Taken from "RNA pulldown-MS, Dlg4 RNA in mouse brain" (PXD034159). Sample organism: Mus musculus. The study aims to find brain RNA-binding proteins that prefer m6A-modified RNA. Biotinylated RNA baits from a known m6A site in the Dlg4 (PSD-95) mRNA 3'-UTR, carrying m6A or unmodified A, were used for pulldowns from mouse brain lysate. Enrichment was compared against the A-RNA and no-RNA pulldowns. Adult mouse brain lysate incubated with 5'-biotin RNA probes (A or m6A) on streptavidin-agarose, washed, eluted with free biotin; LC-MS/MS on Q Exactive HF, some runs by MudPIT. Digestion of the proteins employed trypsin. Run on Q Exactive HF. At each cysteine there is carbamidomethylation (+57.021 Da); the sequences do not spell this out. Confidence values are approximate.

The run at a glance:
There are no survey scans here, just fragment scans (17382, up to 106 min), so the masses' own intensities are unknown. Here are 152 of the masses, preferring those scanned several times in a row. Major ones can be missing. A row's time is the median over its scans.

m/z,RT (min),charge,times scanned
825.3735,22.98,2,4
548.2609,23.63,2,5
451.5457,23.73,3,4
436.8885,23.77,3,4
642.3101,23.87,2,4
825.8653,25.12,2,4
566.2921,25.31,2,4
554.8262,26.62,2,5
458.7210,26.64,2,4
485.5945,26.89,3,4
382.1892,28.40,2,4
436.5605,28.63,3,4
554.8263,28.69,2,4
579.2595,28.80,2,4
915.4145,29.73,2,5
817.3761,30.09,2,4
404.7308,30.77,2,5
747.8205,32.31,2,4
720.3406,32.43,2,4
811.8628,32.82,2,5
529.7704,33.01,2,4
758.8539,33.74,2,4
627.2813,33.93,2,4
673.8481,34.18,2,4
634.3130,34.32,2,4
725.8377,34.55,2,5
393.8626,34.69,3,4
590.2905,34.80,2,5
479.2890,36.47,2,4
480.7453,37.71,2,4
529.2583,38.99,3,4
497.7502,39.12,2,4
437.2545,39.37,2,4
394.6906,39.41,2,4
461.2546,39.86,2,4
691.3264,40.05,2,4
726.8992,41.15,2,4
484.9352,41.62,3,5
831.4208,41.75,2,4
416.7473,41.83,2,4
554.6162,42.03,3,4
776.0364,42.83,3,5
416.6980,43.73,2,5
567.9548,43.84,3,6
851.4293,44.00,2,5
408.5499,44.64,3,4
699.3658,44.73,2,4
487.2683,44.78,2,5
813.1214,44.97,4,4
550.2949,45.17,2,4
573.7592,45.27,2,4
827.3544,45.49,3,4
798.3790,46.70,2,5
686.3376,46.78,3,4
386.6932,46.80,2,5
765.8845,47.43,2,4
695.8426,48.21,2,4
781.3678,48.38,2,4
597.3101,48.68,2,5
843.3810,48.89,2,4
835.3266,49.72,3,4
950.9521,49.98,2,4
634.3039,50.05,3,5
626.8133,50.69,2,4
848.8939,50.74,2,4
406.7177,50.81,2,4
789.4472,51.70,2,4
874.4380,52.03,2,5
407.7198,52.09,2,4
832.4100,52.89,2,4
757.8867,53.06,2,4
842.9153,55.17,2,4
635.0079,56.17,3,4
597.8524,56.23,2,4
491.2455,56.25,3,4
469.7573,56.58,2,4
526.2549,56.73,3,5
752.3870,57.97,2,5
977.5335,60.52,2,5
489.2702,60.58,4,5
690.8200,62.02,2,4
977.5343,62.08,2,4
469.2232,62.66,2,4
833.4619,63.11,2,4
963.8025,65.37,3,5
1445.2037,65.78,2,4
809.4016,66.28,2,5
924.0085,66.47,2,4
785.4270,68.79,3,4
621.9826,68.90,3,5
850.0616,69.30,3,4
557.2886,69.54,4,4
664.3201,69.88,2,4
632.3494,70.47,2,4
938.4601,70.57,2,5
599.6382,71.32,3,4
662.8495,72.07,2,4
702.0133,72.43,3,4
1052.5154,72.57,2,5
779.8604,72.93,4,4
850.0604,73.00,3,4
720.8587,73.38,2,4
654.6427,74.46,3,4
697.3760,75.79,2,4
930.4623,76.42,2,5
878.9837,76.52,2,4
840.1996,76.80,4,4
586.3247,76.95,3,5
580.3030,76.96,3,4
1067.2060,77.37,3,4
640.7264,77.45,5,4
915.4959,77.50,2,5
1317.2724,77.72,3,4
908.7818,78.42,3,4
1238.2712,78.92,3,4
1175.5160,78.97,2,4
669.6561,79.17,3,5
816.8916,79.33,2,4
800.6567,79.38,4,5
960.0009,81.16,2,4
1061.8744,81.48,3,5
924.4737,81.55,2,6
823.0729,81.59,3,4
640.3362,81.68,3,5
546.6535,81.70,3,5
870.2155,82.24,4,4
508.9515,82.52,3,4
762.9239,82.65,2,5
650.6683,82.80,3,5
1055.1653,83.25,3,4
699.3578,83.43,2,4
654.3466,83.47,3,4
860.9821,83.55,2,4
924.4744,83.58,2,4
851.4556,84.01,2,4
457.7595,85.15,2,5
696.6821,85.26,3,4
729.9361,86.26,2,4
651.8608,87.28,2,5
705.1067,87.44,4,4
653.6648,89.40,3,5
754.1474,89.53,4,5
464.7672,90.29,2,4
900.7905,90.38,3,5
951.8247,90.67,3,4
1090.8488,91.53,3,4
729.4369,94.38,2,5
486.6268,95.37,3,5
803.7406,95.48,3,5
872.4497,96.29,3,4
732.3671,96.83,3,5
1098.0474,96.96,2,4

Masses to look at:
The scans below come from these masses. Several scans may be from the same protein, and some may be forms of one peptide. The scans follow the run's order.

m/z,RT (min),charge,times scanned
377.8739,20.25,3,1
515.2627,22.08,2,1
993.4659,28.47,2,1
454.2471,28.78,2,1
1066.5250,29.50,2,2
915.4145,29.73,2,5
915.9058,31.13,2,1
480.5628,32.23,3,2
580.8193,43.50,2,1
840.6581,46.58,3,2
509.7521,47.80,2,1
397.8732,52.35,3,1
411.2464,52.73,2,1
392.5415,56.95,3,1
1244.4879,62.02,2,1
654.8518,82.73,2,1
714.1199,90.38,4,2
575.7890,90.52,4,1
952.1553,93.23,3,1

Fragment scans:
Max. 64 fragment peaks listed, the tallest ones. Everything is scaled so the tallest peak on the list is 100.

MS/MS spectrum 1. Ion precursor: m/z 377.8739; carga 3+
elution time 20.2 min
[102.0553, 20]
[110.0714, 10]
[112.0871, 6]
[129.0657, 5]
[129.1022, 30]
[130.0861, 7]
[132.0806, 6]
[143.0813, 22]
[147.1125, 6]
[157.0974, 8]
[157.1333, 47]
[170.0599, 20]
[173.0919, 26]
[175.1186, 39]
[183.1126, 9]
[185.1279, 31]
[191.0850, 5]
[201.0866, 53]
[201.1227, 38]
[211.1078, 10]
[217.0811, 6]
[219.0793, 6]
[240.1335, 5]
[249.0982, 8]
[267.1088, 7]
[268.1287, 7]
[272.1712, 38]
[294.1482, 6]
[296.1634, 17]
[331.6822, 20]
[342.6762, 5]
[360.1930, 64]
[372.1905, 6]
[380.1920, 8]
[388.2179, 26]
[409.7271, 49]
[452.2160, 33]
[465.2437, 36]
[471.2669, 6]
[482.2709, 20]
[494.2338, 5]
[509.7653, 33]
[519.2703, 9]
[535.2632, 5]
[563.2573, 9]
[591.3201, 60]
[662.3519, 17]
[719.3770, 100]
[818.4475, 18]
Proposed sequence: IAEVGAGGSKSR (confidence 99%)
Source protein: Transcriptional regulator protein Pur-beta (Purb, O35295)
Peak identities: y8 at 719.38; y8++ at 360.19; y6 at 591.32; AE internal at 201.09; y9++ at 409.73; a2 at 157.13; y1 at 175.12; y10-H2O++ at 465.24; y11++ at 509.77; b2 at 185.13; VG-CO internal at 129.10; AE-CO internal at 173.09; y7++ at 331.68; E immonium at 102.06; y9 at 818.45; y6++ at 296.16; y7 at 662.35; VG internal at 157.10; R-NH3 immonium at 112.09; GA internal at 129.07

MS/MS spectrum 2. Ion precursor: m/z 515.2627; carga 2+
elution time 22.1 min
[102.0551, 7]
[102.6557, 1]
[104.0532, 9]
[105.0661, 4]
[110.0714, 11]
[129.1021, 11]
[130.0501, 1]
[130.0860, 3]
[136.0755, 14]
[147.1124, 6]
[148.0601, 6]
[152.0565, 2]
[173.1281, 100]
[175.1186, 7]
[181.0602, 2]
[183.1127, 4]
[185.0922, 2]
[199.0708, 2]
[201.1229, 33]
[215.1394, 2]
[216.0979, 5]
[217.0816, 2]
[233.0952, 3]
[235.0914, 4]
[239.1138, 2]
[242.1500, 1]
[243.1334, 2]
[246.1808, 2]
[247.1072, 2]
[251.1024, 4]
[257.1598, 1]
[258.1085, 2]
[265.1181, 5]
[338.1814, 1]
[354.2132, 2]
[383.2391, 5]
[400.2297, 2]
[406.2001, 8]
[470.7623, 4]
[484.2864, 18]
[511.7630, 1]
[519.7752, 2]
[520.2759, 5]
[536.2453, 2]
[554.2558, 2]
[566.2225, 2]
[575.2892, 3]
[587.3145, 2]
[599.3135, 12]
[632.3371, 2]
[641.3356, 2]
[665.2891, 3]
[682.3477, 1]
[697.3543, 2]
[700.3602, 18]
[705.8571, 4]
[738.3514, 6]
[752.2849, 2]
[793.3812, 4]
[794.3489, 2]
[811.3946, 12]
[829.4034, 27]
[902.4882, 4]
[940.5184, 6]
Proposed sequence: SLETN[Deamidated]THVK (confidence 99%)
Source protein: Tropomodulin-2 (Tmod2, Q9JKK7)
Peak identities: a2 at 173.13; b2 at 201.12; y7 at 829.40; y4 at 484.29; y6 at 700.36; y5 at 599.31; y7-H2O at 811.39; y1-H2O at 129.10; H immonium at 110.07; y7-H2O++ at 406.20; E immonium at 102.06; y1 at 147.11; y3 at 383.24; b2-H2O at 183.11; y1-NH3 at 130.09; TN[Deamidated]-H2O internal at 199.07; TN[Deamidated] internal at 217.08; TH internal at 239.11; y2 at 246.18; LE-CO internal at 215.14; LE internal at 243.13; y6-H2O at 682.35; THV internal at 338.18

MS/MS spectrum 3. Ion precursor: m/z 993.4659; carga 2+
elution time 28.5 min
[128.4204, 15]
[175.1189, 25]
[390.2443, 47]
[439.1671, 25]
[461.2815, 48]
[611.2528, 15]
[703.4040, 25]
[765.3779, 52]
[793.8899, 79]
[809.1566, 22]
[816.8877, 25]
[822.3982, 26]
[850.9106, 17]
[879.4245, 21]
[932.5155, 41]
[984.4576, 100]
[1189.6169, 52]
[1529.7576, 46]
Proposed sequence: GGGGGGGGPGGEQETQELASKR (confidence 99%)
Source protein: Transcriptional regulator protein Pur-beta (Purb, O35295)
Peak identities: prec-H2O++ at 984.46; y15++ at 793.89; y10 at 1189.62; y14++ at 765.38; y4 at 461.28; y3 at 390.24; y14 at 1529.76; y8 at 932.52; y16++ at 822.40; y1 at 175.12; y6 at 703.40; b8-H2O at 439.17; y18++ at 879.42; y17++ at 850.91; b10 at 611.25

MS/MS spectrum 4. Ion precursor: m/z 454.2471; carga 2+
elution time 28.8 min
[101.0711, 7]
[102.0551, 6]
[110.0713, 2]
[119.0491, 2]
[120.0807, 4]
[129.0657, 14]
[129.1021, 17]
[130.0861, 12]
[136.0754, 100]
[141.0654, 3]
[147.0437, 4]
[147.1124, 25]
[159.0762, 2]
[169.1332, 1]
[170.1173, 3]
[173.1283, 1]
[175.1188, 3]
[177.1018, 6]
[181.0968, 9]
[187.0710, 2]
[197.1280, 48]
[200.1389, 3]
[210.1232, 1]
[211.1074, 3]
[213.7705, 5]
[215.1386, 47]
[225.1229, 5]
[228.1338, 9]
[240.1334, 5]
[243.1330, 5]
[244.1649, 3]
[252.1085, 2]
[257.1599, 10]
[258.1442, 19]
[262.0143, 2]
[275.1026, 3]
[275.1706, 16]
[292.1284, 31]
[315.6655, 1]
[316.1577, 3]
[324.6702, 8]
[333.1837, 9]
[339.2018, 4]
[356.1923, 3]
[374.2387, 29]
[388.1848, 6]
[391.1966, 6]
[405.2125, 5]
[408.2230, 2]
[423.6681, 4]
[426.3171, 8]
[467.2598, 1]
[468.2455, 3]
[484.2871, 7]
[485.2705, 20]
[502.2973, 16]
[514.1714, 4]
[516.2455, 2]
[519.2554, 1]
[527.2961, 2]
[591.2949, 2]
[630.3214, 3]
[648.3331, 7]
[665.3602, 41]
Proposed sequence: EIYQVQK (confidence 99%)
Source protein: Isoform 2 of Leucine-rich repeat flightless-interacting protein 1 (Lrrfip1, Q3UZ39-2) (or a close relative)
Peak identities: Y immonium at 136.08; a2 at 215.14; y5 at 665.36; YQ internal at 292.13; y3 at 374.24; y1 at 147.11; y4-NH3 at 485.27; y2-NH3 at 258.14; y1-H2O at 129.10; y4 at 502.30; y2 at 275.17; y1-NH3 at 130.09; y2-H2O at 257.16; QV internal at 228.13; y5++ at 333.18; y5-NH3++ at 324.67; y4-H2O at 484.29; Q immonium at 101.07; y5-NH3 at 648.33; a1 at 102.06; b3-H2O at 388.18; YQV internal at 391.20; b2-H2O at 225.12; b2 at 243.13; IYQ internal at 405.21; QVQ internal at 356.19; QV-CO internal at 200.14; b4-H2O at 516.25; YQVQ internal at 519.26

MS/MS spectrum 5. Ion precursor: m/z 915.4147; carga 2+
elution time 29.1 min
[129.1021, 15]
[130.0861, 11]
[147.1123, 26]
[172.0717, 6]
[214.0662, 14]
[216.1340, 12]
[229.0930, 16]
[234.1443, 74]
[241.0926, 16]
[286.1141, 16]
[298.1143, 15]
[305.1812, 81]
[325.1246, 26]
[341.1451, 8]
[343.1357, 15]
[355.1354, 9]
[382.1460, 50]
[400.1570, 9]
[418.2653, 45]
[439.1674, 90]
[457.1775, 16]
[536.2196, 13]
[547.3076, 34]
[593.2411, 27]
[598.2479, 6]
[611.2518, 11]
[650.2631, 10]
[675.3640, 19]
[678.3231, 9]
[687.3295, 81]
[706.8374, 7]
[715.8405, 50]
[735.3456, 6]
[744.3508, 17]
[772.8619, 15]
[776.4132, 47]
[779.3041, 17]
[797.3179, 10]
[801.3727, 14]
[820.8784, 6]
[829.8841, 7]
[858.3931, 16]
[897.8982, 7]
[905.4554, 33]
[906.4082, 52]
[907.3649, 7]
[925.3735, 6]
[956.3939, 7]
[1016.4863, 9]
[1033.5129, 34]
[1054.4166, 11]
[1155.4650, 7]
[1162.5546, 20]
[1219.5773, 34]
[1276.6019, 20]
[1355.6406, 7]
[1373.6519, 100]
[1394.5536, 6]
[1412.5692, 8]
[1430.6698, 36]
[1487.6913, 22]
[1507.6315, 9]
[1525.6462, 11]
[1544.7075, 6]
Relative to scan 3, the neutral mass is about 156.10 Da lighter. The peaks in common include scan 3's b10. Shifted by that mass: scan 3's y3 to 234.14 (y2 here), y4 to 305.18 (y3 here), y6 to 547.31 (y5 here), y8 to 776.41 (y7 here), y10 to 1033.51 (y9 here).
Proposed sequence: GGGGGGGGPGGEQETQELASK (confidence 99%)
Source protein: Transcriptional regulator protein Pur-beta (Purb, O35295)
Peak identities: y13 at 1373.65; b8-H2O at 439.17; y3 at 305.18; y13++ at 687.33; y2 at 234.14; prec-H2O++ at 906.41; b7-H2O at 382.15; y14++ at 715.84; y7 at 776.41; y4 at 418.27; y14 at 1430.67; y9 at 1033.51; y5 at 547.31; y11 at 1219.58; y8 at 905.46; b10-H2O at 593.24; b6-H2O at 325.12; y1 at 147.11; y15 at 1487.69; y10 at 1162.55; y12 at 1276.60; y6 at 675.36; y15++ at 744.35; b12-H2O at 779.30; b5 at 286.11; b4 at 229.09; b8 at 457.18; y19++ at 858.39; y16++ at 772.86; b6 at 343.14; y1-H2O at 129.10; y17++ at 801.37; b9-H2O at 536.22; y2-H2O at 216.13; y1-NH3 at 130.09; b10 at 611.25; b14 at 1054.42; b18 at 1525.65; b12 at 797.32; b11-H2O at 650.26; b18-H2O at 1507.63; y9-NH3 at 1016.49; y13-H2O++ at 678.32; b7 at 400.16; PGGE internal at 341.15; b17 at 1412.57; y18++ at 829.88; b15 at 1155.47; y13-H2O at 1355.64; b13-H2O at 907.36; y14-H2O++ at 706.84; PGGEQE internal at 598.25; b13 at 925.37; y15-H2O++ at 735.35; b3 at 172.07; y18-H2O++ at 820.88; b17-H2O at 1394.55; y16 at 1544.71

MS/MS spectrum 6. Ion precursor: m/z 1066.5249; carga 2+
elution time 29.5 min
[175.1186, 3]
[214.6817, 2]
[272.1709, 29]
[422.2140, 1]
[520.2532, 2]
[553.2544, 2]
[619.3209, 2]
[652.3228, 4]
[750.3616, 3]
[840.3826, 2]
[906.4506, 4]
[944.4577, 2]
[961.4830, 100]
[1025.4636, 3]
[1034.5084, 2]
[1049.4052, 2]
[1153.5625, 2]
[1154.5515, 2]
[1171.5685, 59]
Proposed sequence: QTLEDLEEGRTTVDQIER (confidence 60%); else something unlisted (confidence 40%)
Source protein: Epiplakin (Eppk1, Q8R0W0), if the peptide is right
Peak identities: y8 at 961.48; b10 at 1171.57; b16-NH3++ at 906.45; y11++ at 652.32; y1 at 175.12; b10-H2O at 1153.56; b10-NH3 at 1154.55; y8-NH3 at 944.46

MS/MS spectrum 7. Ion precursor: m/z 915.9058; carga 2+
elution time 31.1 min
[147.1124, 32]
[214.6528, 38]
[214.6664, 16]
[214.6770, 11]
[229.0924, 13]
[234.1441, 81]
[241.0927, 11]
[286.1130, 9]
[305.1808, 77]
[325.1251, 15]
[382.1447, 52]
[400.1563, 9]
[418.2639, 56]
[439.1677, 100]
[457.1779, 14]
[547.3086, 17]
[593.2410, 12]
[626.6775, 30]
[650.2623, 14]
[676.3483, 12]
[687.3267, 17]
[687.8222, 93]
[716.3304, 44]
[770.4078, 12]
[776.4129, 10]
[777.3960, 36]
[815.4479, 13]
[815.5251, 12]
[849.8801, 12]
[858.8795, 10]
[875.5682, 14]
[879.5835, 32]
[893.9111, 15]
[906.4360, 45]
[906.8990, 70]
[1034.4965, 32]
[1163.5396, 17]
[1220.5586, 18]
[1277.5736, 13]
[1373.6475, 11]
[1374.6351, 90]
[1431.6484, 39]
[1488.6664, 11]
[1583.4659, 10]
Against scan 5, the neutral mass is about 0.98 Da heavier. Shared peaks include that scan's b5, b7, b8, y1, y2, y3, y4 and y5. Shifted by that mass: scan 5's y6 to 676.35, y7 to 777.40, y8 to 906.44, y9 to 1034.50, y10 to 1163.54.
Proposed sequence: GGGGGGGGPGGEQETQ[Deamidated]ELASK (confidence 99%)
Source protein: Transcriptional regulator protein Pur-beta (Purb, O35295)
Peak identities: b8-H2O at 439.17; y13++ at 687.82; y13 at 1374.64; y2 at 234.14; y3 at 305.18; prec-H2O++ at 906.90; y4 at 418.26; b7-H2O at 382.14; y8 at 906.44; y14++ at 716.33; y14 at 1431.65; y7 at 777.40; y1 at 147.11; y9 at 1034.50; y11 at 1220.56; y10 at 1163.54; y5 at 547.31; b6-H2O at 325.13; b8 at 457.18; b11-H2O at 650.26; y12 at 1277.57; b4 at 229.09; y6 at 676.35; y19-H2O++ at 849.88; b10-H2O at 593.24; y15 at 1488.67; y19++ at 858.88; b7 at 400.16; b5 at 286.11

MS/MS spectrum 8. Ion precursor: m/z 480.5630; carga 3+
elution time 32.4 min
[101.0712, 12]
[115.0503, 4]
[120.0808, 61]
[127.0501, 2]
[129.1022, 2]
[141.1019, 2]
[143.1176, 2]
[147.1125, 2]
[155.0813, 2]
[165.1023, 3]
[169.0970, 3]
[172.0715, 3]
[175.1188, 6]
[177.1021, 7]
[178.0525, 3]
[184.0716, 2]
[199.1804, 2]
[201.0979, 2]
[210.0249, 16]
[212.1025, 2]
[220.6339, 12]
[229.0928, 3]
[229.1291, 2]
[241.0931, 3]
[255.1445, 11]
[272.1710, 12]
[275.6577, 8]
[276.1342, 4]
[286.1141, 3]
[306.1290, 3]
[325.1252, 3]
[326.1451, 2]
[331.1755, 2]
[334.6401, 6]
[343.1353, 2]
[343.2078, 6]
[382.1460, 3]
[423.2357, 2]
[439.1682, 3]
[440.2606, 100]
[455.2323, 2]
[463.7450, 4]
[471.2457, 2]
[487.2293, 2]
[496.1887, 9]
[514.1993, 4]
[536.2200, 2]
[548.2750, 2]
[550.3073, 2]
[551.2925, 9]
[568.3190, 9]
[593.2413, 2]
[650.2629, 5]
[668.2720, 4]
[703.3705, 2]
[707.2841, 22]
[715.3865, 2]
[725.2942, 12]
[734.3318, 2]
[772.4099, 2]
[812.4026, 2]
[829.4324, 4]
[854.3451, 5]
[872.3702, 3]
Proposed sequence: GGGGGGGGGPGGFQPAPR (confidence 99%)
Source protein: Transcriptional regulator protein Pur-beta (Purb, O35295)
Peak identities: y4 at 440.26; F immonium at 120.08; b12-H2O at 707.28; b12 at 725.29; y4++ at 220.63; Q immonium at 101.07; y2 at 272.17; y2-NH3 at 255.14; y5 at 568.32; b9-H2O at 496.19; y5-NH3 at 551.29; y1 at 175.12; y3 at 343.21; b11-H2O at 650.26; b13-H2O at 854.35; y8 at 829.43; y9++ at 463.75; FQ internal at 276.13; b9 at 514.20; b11 at 668.27; b2 at 115.05; b8-H2O at 439.17; b3 at 172.07; b4 at 229.09; b7-H2O at 382.15; b6-H2O at 325.13; PA internal at 169.10; b5 at 286.11; b13 at 872.37; y7 at 772.41; y4-NH3 at 423.24; b10-H2O at 593.24; y8-NH3 at 812.40; PA-CO internal at 141.10; PGGFQ internal at 487.23; GP internal at 155.08; a4 at 201.10; y6 at 715.39; y9-NH3++ at 455.23; GGP internal at 212.10; b6 at 343.14

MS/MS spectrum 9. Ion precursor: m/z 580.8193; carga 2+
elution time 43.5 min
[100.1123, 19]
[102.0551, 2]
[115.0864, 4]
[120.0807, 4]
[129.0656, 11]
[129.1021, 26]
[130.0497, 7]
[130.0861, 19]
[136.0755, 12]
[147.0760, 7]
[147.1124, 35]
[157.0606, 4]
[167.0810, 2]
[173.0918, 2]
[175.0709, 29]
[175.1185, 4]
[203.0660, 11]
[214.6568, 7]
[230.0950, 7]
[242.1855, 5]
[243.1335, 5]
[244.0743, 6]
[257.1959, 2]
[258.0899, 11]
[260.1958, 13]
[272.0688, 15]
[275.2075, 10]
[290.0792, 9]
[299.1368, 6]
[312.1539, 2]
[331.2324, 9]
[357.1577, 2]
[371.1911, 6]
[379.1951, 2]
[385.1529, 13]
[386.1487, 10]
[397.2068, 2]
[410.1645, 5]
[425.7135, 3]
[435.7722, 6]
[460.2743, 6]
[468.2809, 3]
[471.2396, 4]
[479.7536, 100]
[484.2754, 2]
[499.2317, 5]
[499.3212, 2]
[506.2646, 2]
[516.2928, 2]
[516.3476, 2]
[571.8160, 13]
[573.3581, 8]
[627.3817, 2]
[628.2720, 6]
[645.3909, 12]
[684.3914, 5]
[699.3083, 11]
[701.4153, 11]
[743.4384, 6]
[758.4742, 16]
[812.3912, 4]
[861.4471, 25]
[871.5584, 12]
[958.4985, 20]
Proposed sequence: ECLLEQIKK (confidence 99%)
Source protein: Isoform 2 of Leucine-rich repeat flightless-interacting protein 1 (Lrrfip1, Q3UZ39-2) (or a close relative)
Peak identities: y1 at 147.11; y1-H2O at 129.10; y1-NH3 at 130.09; y6 at 758.47; b2-H2O at 272.07; prec-H2O++ at 571.82; b3-H2O at 385.15; y7 at 871.56; y5 at 645.39; y2 at 275.21; b2 at 290.08; LEQ internal at 371.19; a1 at 102.06; LLEQ internal at 484.28; y8++ at 516.29; y5-H2O at 627.38; y4 at 516.35; y2-H2O at 257.20; y4-NH3 at 499.32

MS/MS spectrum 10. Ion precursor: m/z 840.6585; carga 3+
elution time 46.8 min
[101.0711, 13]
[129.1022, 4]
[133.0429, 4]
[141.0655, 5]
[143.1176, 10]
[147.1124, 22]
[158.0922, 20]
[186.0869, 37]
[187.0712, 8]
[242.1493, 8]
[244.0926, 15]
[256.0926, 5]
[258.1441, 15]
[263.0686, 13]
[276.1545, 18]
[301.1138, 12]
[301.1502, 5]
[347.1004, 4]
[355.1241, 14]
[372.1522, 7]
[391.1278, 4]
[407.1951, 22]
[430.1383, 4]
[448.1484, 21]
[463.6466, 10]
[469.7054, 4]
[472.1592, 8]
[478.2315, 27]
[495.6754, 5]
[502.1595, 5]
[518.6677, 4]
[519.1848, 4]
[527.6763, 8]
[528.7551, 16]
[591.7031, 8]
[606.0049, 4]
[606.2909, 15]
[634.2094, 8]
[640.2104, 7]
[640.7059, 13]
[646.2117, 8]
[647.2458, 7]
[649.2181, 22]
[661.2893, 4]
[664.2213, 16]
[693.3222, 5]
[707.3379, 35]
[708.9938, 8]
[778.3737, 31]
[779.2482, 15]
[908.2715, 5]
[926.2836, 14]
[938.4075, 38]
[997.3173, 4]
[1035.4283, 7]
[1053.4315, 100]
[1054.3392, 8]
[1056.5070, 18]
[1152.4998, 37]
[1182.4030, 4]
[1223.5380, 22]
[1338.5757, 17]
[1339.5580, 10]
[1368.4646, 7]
Proposed sequence: NADM[Oxidation]SEDM[Oxidation]QQDAVDCATQAMEK (confidence 99%)
Source protein: Dynein light chain 2, cytoplasmic (Dynll2, Q9D0M5)
Peak identities: y9 at 1053.43; y8 at 938.41; b2 at 186.09; y10 at 1152.50; y6 at 707.34; y7 at 778.37; y4 at 478.23; y11 at 1223.54; y1 at 147.11; y3 at 407.20; b4 at 448.15; a2 at 158.09; y2 at 276.15; b6 at 664.22; y2-H2O at 258.14; y5 at 606.29; QD internal at 244.09; b7 at 779.25; b8 at 926.28; Q immonium at 101.07; DM[Oxidation] internal at 263.07; b3 at 301.11; b6-H2O at 646.21; b9 at 1054.34; AD internal at 187.07; b12 at 1368.46; y9-H2O at 1035.43; QQD internal at 372.15; ATQ internal at 301.15; b8-H2O at 908.27; DM[Oxidation]QQ internal at 519.18; DCA internal at 347.10; y8++ at 469.71; y1-H2O at 129.10; b4-H2O at 430.14; b10 at 1182.40; DM[Oxidation]Q internal at 391.13; C(cam) immonium at 133.04

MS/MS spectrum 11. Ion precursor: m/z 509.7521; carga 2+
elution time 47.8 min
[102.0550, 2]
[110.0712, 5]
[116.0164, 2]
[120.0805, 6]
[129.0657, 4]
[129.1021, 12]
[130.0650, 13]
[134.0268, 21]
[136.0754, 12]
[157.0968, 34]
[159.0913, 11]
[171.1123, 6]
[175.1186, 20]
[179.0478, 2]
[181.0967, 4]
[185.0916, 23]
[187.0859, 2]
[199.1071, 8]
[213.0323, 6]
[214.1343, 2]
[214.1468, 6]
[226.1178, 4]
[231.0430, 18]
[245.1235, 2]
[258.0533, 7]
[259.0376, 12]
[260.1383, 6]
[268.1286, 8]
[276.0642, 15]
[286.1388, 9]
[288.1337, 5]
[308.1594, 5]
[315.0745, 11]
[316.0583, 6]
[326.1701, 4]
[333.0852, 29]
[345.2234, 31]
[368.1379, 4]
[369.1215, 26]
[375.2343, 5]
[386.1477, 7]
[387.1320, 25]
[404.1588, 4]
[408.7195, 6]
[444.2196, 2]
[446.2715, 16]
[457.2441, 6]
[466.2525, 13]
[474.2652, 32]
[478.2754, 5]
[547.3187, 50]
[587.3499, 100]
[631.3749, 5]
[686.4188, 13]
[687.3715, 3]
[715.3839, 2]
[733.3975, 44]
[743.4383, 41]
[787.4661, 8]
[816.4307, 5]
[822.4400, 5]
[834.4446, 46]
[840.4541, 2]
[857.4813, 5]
Proposed sequence: CSPSQPSKK (confidence 60%); else something unlisted (confidence 40%)
Source protein: DNA cross-link repair 1A protein (Dclre1a, Q9JIC3), if the peptide is right
Peak identities: y5 at 587.35; y1-H2O at 129.10; y8-H2O at 840.45
Likely also present: SPTWTALSR [z=2] - y1 at 175.12; b2 at 185.09; b3 at 286.14; y3 at 375.23; y4 at 446.27; y5 at 547.32; y6 at 733.40; y7 at 834.44

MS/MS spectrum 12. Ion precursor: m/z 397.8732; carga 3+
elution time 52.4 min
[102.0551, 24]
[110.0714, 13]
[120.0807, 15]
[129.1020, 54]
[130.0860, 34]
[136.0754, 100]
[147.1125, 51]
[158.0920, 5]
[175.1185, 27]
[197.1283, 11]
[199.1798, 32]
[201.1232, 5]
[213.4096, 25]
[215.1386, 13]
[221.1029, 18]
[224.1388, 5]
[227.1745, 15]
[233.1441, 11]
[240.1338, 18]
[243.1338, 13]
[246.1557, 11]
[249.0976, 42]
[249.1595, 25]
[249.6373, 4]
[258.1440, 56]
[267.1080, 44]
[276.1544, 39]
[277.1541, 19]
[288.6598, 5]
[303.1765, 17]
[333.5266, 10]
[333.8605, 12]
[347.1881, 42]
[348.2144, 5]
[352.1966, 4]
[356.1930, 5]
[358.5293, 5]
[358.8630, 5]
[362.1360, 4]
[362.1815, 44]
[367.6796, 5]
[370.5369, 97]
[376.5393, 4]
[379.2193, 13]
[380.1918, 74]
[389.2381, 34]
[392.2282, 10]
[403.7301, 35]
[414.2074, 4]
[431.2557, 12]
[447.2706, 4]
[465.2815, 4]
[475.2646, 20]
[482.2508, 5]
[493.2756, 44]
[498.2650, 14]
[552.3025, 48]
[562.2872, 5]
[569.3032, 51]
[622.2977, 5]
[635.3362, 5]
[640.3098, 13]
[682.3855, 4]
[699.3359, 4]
Proposed sequence: EHLLM[Oxidation]YLEK (confidence 99%)
Source protein: Tropomodulin-2 (Tmod2, Q9JKK7)
Peak identities: Y immonium at 136.08; b3 at 380.19; y2-H2O at 258.14; y1-H2O at 129.10; y1 at 147.11; y4 at 552.30; b2 at 267.11; b4 at 493.28; b3-H2O at 362.18; b2-H2O at 249.10; y2 at 276.15; y1-NH3 at 130.09; y3 at 389.24; LL-CO internal at 199.18; YL-CO internal at 249.16; a1 at 102.06; b4-H2O at 475.26; YL internal at 277.15; LL internal at 227.17; H immonium at 110.07; LE-CO internal at 215.14; LE internal at 243.13; b5 at 640.31; b5-H2O at 622.30; y5-CH4SO at 635.34; a3 at 352.20; y5 at 699.34; prec-CH4SO+++ at 376.54; a4 at 465.28

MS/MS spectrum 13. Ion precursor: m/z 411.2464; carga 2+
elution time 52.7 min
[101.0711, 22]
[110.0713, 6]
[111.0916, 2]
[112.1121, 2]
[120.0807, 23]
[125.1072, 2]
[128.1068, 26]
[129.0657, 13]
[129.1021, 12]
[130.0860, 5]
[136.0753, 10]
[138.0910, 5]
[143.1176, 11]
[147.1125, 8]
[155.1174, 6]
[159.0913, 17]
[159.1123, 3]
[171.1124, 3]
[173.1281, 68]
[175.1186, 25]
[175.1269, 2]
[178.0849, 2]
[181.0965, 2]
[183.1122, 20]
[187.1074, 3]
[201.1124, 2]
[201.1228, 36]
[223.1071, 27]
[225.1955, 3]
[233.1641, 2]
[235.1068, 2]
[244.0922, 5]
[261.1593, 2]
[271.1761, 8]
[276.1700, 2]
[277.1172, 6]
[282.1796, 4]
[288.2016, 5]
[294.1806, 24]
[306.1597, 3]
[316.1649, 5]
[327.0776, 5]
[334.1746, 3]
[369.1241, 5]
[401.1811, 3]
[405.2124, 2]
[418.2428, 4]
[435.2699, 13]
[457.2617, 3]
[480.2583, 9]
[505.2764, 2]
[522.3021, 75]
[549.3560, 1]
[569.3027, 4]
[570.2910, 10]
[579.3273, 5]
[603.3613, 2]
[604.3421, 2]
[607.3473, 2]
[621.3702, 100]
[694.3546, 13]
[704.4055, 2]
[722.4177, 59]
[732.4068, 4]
Proposed sequence: VTVSFIR (confidence 98%)
Source protein: Unconventional myosin-Vb (Myo5b, P21271)
Peak identities: y5 at 621.37; y4 at 522.30; a2 at 173.13; y6 at 722.42; b2 at 201.12; y1 at 175.12; F immonium at 120.08; b2-H2O at 183.11; y3 at 435.27; y2-NH3 at 271.18; VSF-H2O internal at 316.16; y2 at 288.20; y3-NH3 at 418.24; b3-H2O at 282.18; VSF internal at 334.17; VS internal at 187.11; VS-CO internal at 159.11; SF internal at 235.11; y5-H2O at 603.36; y6-H2O at 704.41; FI internal at 261.16; FI-CO internal at 233.16; y5-NH3 at 604.34; y4-NH3 at 505.28

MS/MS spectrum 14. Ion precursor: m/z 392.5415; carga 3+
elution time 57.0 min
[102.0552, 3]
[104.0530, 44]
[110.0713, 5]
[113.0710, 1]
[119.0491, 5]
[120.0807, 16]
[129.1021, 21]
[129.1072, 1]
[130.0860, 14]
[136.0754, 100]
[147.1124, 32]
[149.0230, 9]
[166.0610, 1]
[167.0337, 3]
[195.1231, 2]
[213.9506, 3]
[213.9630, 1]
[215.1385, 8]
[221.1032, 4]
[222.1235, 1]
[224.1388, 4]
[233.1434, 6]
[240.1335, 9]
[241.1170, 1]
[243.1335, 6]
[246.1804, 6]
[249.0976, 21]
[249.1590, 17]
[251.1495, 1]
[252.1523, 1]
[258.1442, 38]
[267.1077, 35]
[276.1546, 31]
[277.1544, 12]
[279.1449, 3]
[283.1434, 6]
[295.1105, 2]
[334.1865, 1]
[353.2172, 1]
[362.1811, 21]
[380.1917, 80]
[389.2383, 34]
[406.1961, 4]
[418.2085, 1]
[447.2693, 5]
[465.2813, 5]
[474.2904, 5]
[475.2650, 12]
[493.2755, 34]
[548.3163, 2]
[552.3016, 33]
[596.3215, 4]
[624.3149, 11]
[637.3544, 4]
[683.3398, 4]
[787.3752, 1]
Relative to scan 12, the neutral mass is about 16.00 Da lighter. Recurring here: that scan's b2, b3, b4, y1, y2, y3 and y4. Shifted by that mass: that scan's b5 to 624.31, y5 to 683.34.
Proposed sequence: EHLLMYLEK (confidence 99%)
Source protein: Tropomodulin-2 (Tmod2, Q9JKK7)
Peak identities: Y immonium at 136.08; b3 at 380.19; M immonium at 104.05; y2-H2O at 258.14; b2 at 267.11; b4 at 493.28; y3 at 389.24; y4 at 552.30; y1 at 147.11; y2 at 276.15; b3-H2O at 362.18; y1-H2O at 129.10; b2-H2O at 249.10; YL-CO internal at 249.16; y1-NH3 at 130.09; b4-H2O at 475.27; YL internal at 277.15; b5 at 624.31; LE-CO internal at 215.14; LE internal at 243.13; a4 at 465.28; H immonium at 110.07; YLE internal at 406.20; a5 at 596.32; y5 at 683.34; a1 at 102.06; y3++ at 195.12; MY internal at 295.11; HL internal at 251.15; b6 at 787.38

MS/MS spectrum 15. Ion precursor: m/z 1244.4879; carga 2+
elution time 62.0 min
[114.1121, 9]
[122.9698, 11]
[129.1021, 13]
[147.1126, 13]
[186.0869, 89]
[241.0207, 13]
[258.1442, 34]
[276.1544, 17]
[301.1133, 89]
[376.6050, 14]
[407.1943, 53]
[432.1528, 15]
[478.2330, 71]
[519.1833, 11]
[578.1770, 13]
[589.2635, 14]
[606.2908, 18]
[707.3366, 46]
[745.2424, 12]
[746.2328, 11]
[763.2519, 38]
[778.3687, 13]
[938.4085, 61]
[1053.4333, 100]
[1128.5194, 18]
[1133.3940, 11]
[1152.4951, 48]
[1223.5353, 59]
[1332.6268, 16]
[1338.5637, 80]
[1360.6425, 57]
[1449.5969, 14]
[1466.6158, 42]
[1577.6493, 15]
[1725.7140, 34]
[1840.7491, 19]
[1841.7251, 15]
Against scan 10, this peptide measures about 31.99 Da lighter. Recurring here: scan 10's y4, y5, y6, y7, y8, y9, y10 and y11.
Proposed sequence: NADMSEDMQQDAVDCATQAMEK (confidence 99%)
Source protein: Dynein light chain 2, cytoplasmic (Dynll2, Q9D0M5)
Peak identities: y9 at 1053.43; b2 at 186.09; b3 at 301.11; y12 at 1338.56; y4 at 478.23; y8 at 938.41; y11 at 1223.54; y3 at 407.19; y10 at 1152.50; y6 at 707.34; y13 at 1466.62; b7 at 763.25; y2-H2O at 258.14; y15 at 1725.71; y16 at 1840.75; y5 at 606.29; y2 at 276.15; y14-NH3 at 1577.65; b4 at 432.15; y5-NH3 at 589.26; y13-NH3 at 1449.60; y7 at 778.37; y1-H2O at 129.10; y1 at 147.11; b7-H2O at 745.24; b10-NH3 at 1133.39; b7-NH3 at 746.23; b5 at 519.18

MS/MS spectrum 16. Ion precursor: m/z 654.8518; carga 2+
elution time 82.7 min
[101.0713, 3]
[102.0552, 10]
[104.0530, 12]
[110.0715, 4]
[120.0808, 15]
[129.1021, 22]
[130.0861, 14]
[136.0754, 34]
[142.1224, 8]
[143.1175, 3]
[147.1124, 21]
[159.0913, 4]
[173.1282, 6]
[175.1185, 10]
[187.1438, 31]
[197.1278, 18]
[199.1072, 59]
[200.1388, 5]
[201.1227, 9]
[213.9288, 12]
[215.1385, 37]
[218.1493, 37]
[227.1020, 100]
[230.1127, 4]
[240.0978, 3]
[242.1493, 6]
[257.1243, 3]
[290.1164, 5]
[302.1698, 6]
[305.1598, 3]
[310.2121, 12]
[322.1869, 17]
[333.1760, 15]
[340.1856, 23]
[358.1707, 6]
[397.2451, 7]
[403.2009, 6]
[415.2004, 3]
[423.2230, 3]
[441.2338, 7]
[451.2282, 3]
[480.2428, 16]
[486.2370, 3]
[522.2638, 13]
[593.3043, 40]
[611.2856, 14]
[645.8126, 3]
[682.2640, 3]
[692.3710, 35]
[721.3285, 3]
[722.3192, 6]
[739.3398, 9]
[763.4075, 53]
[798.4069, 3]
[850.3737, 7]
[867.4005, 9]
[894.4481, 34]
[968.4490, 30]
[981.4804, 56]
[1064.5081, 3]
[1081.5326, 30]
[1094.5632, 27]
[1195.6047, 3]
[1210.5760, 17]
Proposed sequence: LTLSMAVAAEFR (confidence 99%)
Source protein: Transcriptional regulator protein Pur-beta (Purb, O35295)
Peak identities: y9 at 981.48; y7 at 763.41; y5 at 593.30; b2 at 215.14; y6 at 692.37; y8 at 894.45; a2 at 187.14; y10 at 1094.56; b2-H2O at 197.13; y2 at 322.19; F immonium at 120.08; y4 at 522.26; M immonium at 104.05; b3-H2O at 310.21; E immonium at 102.06; y1 at 175.12; LS internal at 201.12; b4-H2O at 397.25; LS-CO internal at 173.13; LSMA internal at 403.20; TLS internal at 302.17; AVA internal at 242.15; SMA internal at 290.12; y3 at 451.23; y11 at 1195.60; y2-NH3 at 305.16

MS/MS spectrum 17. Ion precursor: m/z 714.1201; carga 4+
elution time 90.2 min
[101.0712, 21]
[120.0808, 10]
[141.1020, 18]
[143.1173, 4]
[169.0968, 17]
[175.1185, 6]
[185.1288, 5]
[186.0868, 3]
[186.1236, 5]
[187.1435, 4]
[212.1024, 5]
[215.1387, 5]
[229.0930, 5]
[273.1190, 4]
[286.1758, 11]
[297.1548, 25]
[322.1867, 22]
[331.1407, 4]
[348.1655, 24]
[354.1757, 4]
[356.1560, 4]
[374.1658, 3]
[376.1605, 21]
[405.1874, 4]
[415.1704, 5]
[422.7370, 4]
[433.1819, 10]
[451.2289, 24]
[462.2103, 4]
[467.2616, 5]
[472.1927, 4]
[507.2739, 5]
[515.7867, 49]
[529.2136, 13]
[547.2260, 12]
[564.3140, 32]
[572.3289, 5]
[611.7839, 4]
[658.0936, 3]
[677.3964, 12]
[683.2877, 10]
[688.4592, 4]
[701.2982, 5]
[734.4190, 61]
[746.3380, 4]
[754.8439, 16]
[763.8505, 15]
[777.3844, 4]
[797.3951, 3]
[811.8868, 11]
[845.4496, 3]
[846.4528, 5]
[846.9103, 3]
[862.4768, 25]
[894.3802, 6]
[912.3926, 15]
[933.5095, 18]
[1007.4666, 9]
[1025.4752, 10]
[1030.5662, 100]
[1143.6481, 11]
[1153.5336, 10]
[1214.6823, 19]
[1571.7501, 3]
Proposed sequence: GGGGFGGGPGPGGLQSGQTIALPAQGLIEFR (confidence 99%)
Source protein: Transcriptional regulator protein Pur-beta (Purb, O35295)
Peak identities: y9 at 1030.57; y6 at 734.42; y9++ at 515.79; y4 at 564.31; PAQ internal at 297.15; y7 at 862.48; a5 at 348.17; y3 at 451.23; y2 at 322.19; Q immonium at 101.07; b5 at 376.16; y11 at 1214.68; y8 at 933.51; PA-CO internal at 141.10; PA internal at 169.10; b13 at 912.39; b8-H2O at 529.21; y5 at 677.40; b8 at 547.23; y10 at 1143.65; TIA internal at 286.18; b6 at 433.18; b10-H2O at 683.29; b14 at 1025.48; b15 at 1153.53; F immonium at 120.08; b14-H2O at 1007.47; y1 at 175.12; b13-H2O at 894.38; TI internal at 215.14; b4 at 229.09; b10 at 701.30; IA internal at 185.13; b6-H2O at 415.17; GGP internal at 212.10; y8++ at 467.26; y10++ at 572.33; y9-NH3++ at 507.27; QSG internal at 273.12; b7-H2O at 472.19; PAQG internal at 354.18; y7-H2O++ at 422.74; TI-CO internal at 187.14; a6 at 405.19; GQ internal at 186.09; y7-NH3 at 845.45; SGQT internal at 374.17

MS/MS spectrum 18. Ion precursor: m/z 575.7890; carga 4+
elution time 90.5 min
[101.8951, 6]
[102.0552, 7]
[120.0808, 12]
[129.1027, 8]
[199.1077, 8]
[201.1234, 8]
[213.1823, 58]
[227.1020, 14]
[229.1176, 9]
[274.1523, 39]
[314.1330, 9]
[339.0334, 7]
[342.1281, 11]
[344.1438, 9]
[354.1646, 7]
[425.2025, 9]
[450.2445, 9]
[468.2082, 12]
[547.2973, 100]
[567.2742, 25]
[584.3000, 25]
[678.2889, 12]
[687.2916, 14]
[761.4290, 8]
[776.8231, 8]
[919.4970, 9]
Proposed sequence: QLENVLDDLDPESATLPAGFR (confidence 90%)
Source protein: Tropomodulin-2 (Tmod2, Q9JKK7)
Peak identities: y5 at 547.30; y5++ at 274.15; b5-NH3 at 567.27; b5 at 584.30; PE internal at 227.10; b4-NH3 at 468.21; F immonium at 120.08; DPE internal at 342.13; y9 at 919.50; y4 at 450.24; PES internal at 314.13; LD internal at 229.12; LDD internal at 344.14; LD-CO internal at 201.12; PE-CO internal at 199.11; y7 at 761.43; b3-NH3 at 354.16; E immonium at 102.06

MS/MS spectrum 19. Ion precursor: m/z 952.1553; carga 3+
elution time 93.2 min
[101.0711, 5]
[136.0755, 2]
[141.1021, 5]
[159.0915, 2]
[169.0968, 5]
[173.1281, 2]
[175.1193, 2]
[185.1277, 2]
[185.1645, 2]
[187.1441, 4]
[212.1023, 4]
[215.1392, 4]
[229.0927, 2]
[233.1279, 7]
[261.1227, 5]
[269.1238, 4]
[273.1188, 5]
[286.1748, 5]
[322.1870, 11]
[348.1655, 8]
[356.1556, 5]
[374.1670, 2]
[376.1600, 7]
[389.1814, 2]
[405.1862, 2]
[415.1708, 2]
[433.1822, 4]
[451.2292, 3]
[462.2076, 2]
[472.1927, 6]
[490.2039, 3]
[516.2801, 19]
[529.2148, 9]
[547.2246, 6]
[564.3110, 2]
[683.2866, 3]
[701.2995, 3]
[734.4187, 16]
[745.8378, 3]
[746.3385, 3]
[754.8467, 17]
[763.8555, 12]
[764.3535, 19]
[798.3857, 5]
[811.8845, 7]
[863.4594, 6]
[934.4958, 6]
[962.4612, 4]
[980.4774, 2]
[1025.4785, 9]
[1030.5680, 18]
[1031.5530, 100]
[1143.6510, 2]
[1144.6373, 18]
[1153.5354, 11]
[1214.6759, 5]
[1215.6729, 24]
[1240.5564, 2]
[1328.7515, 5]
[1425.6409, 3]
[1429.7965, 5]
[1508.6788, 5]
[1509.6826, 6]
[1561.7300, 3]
Compared with scan 17, this peptide measures about 0.99 Da heavier. Recurring here: scan 17's b10, b14, b15, y1, y2, y3, y4 and y6. Moved by the same mass, divided by the ion's charge: scan 17's y7 to 863.46, y8 to 934.50, y9 to 1031.55, y9++ to 516.28, y10 to 1144.64.
Proposed sequence: GGGGFGGGPGPGGLQSGQTIALPAQ[Deamidated]GLIEFR (confidence 99%)
Source protein: Transcriptional regulator protein Pur-beta (Purb, O35295)
Peak identities: y9 at 1031.55; y11 at 1215.67; y9++ at 516.28; y10 at 1144.64; y6 at 734.42; b15 at 1153.54; y2 at 322.19; b14 at 1025.48; b8-H2O at 529.21; a5 at 348.17; b5 at 376.16; b8 at 547.22; y8 at 934.50; y7 at 863.46; b19-NH3 at 1509.68; b7-H2O at 472.19; y12 at 1328.75; QSG internal at 273.12; PA internal at 169.10; y13 at 1429.80; TIA internal at 286.17; Q immonium at 101.07; b19-H2O at 1508.68; PA-CO internal at 141.10; TI-CO internal at 187.14; GGP internal at 212.10; GGGP internal at 269.12; TI internal at 215.14; b6 at 433.18; b10 at 701.30; y3 at 451.23; b10-H2O at 683.29; b7 at 490.20; b18 at 1425.64; a6 at 405.19; y4 at 564.31; b6-H2O at 415.17; IA internal at 185.13; a7 at 462.21; SGQT internal at 374.17; b16 at 1240.56; b4 at 229.09; y1 at 175.12

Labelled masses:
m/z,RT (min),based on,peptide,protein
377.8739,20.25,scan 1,IAEVGAGGSKSR,Purb
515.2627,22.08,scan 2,SLETN[Deamidated]THVK,Tmod2
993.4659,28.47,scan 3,GGGGGGGGPGGEQETQELASKR,Purb
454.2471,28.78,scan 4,EIYQVQK,Lrrfip1 (or a close relative)
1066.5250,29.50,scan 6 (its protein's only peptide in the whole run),QTLEDLEEGRTTVDQIER (uncertain),"Eppk1, if the peptide is right (rests on one peptide)"
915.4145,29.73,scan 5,GGGGGGGGPGGEQETQELASK,Purb
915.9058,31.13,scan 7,GGGGGGGGPGGEQETQ[Deamidated]ELASK,Purb
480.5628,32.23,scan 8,GGGGGGGGGPGGFQPAPR,Purb
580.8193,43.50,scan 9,ECLLEQIKK,Lrrfip1 (or a close relative)
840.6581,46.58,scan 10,NADM[Oxidation]SEDM[Oxidation]QQDAVDCATQAMEK,Dynll2
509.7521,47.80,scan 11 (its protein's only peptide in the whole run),CSPSQPSKK (uncertain),"Dclre1a, if the peptide is right (rests on one peptide)"
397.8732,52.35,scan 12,EHLLM[Oxidation]YLEK,Tmod2
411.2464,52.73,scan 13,VTVSFIR,Myo5b
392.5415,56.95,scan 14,EHLLMYLEK,Tmod2
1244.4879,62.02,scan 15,NADMSEDMQQDAVDCATQAMEK,Dynll2
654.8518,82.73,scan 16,LTLSMAVAAEFR,Purb
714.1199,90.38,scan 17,GGGGFGGGPGPGGLQSGQTIALPAQGLIEFR,Purb
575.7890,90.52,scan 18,QLENVLDDLDPESATLPAGFR,Tmod2
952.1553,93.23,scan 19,GGGGFGGGPGPGGLQSGQTIALPAQ[Deamidated]GLIEFR,Purb

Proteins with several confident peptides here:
- Scans 1, 3, 5, 7, 8, 16, 17 and 19: 6 peptides of Transcriptional regulator protein Pur-beta (Purb, O35295). These scans cover residues 11-50, 73-96 and 165-195 of its 324 residues.
- Scans 2, 12, 14 and 18: 3 peptides of Tropomodulin-2 (Tmod2, Q9JKK7). These scans cover residues 31-51, 67-75 and 221-229 of its 351 residues.
- Scans 4 and 9: 2 peptides of Isoform 2 of Leucine-rich repeat flightless-interacting protein 1 (Lrrfip1, Q3UZ39-2). These scans cover residues 51-57 and 486-494 of its 628 residues. Each could also come from a close relative.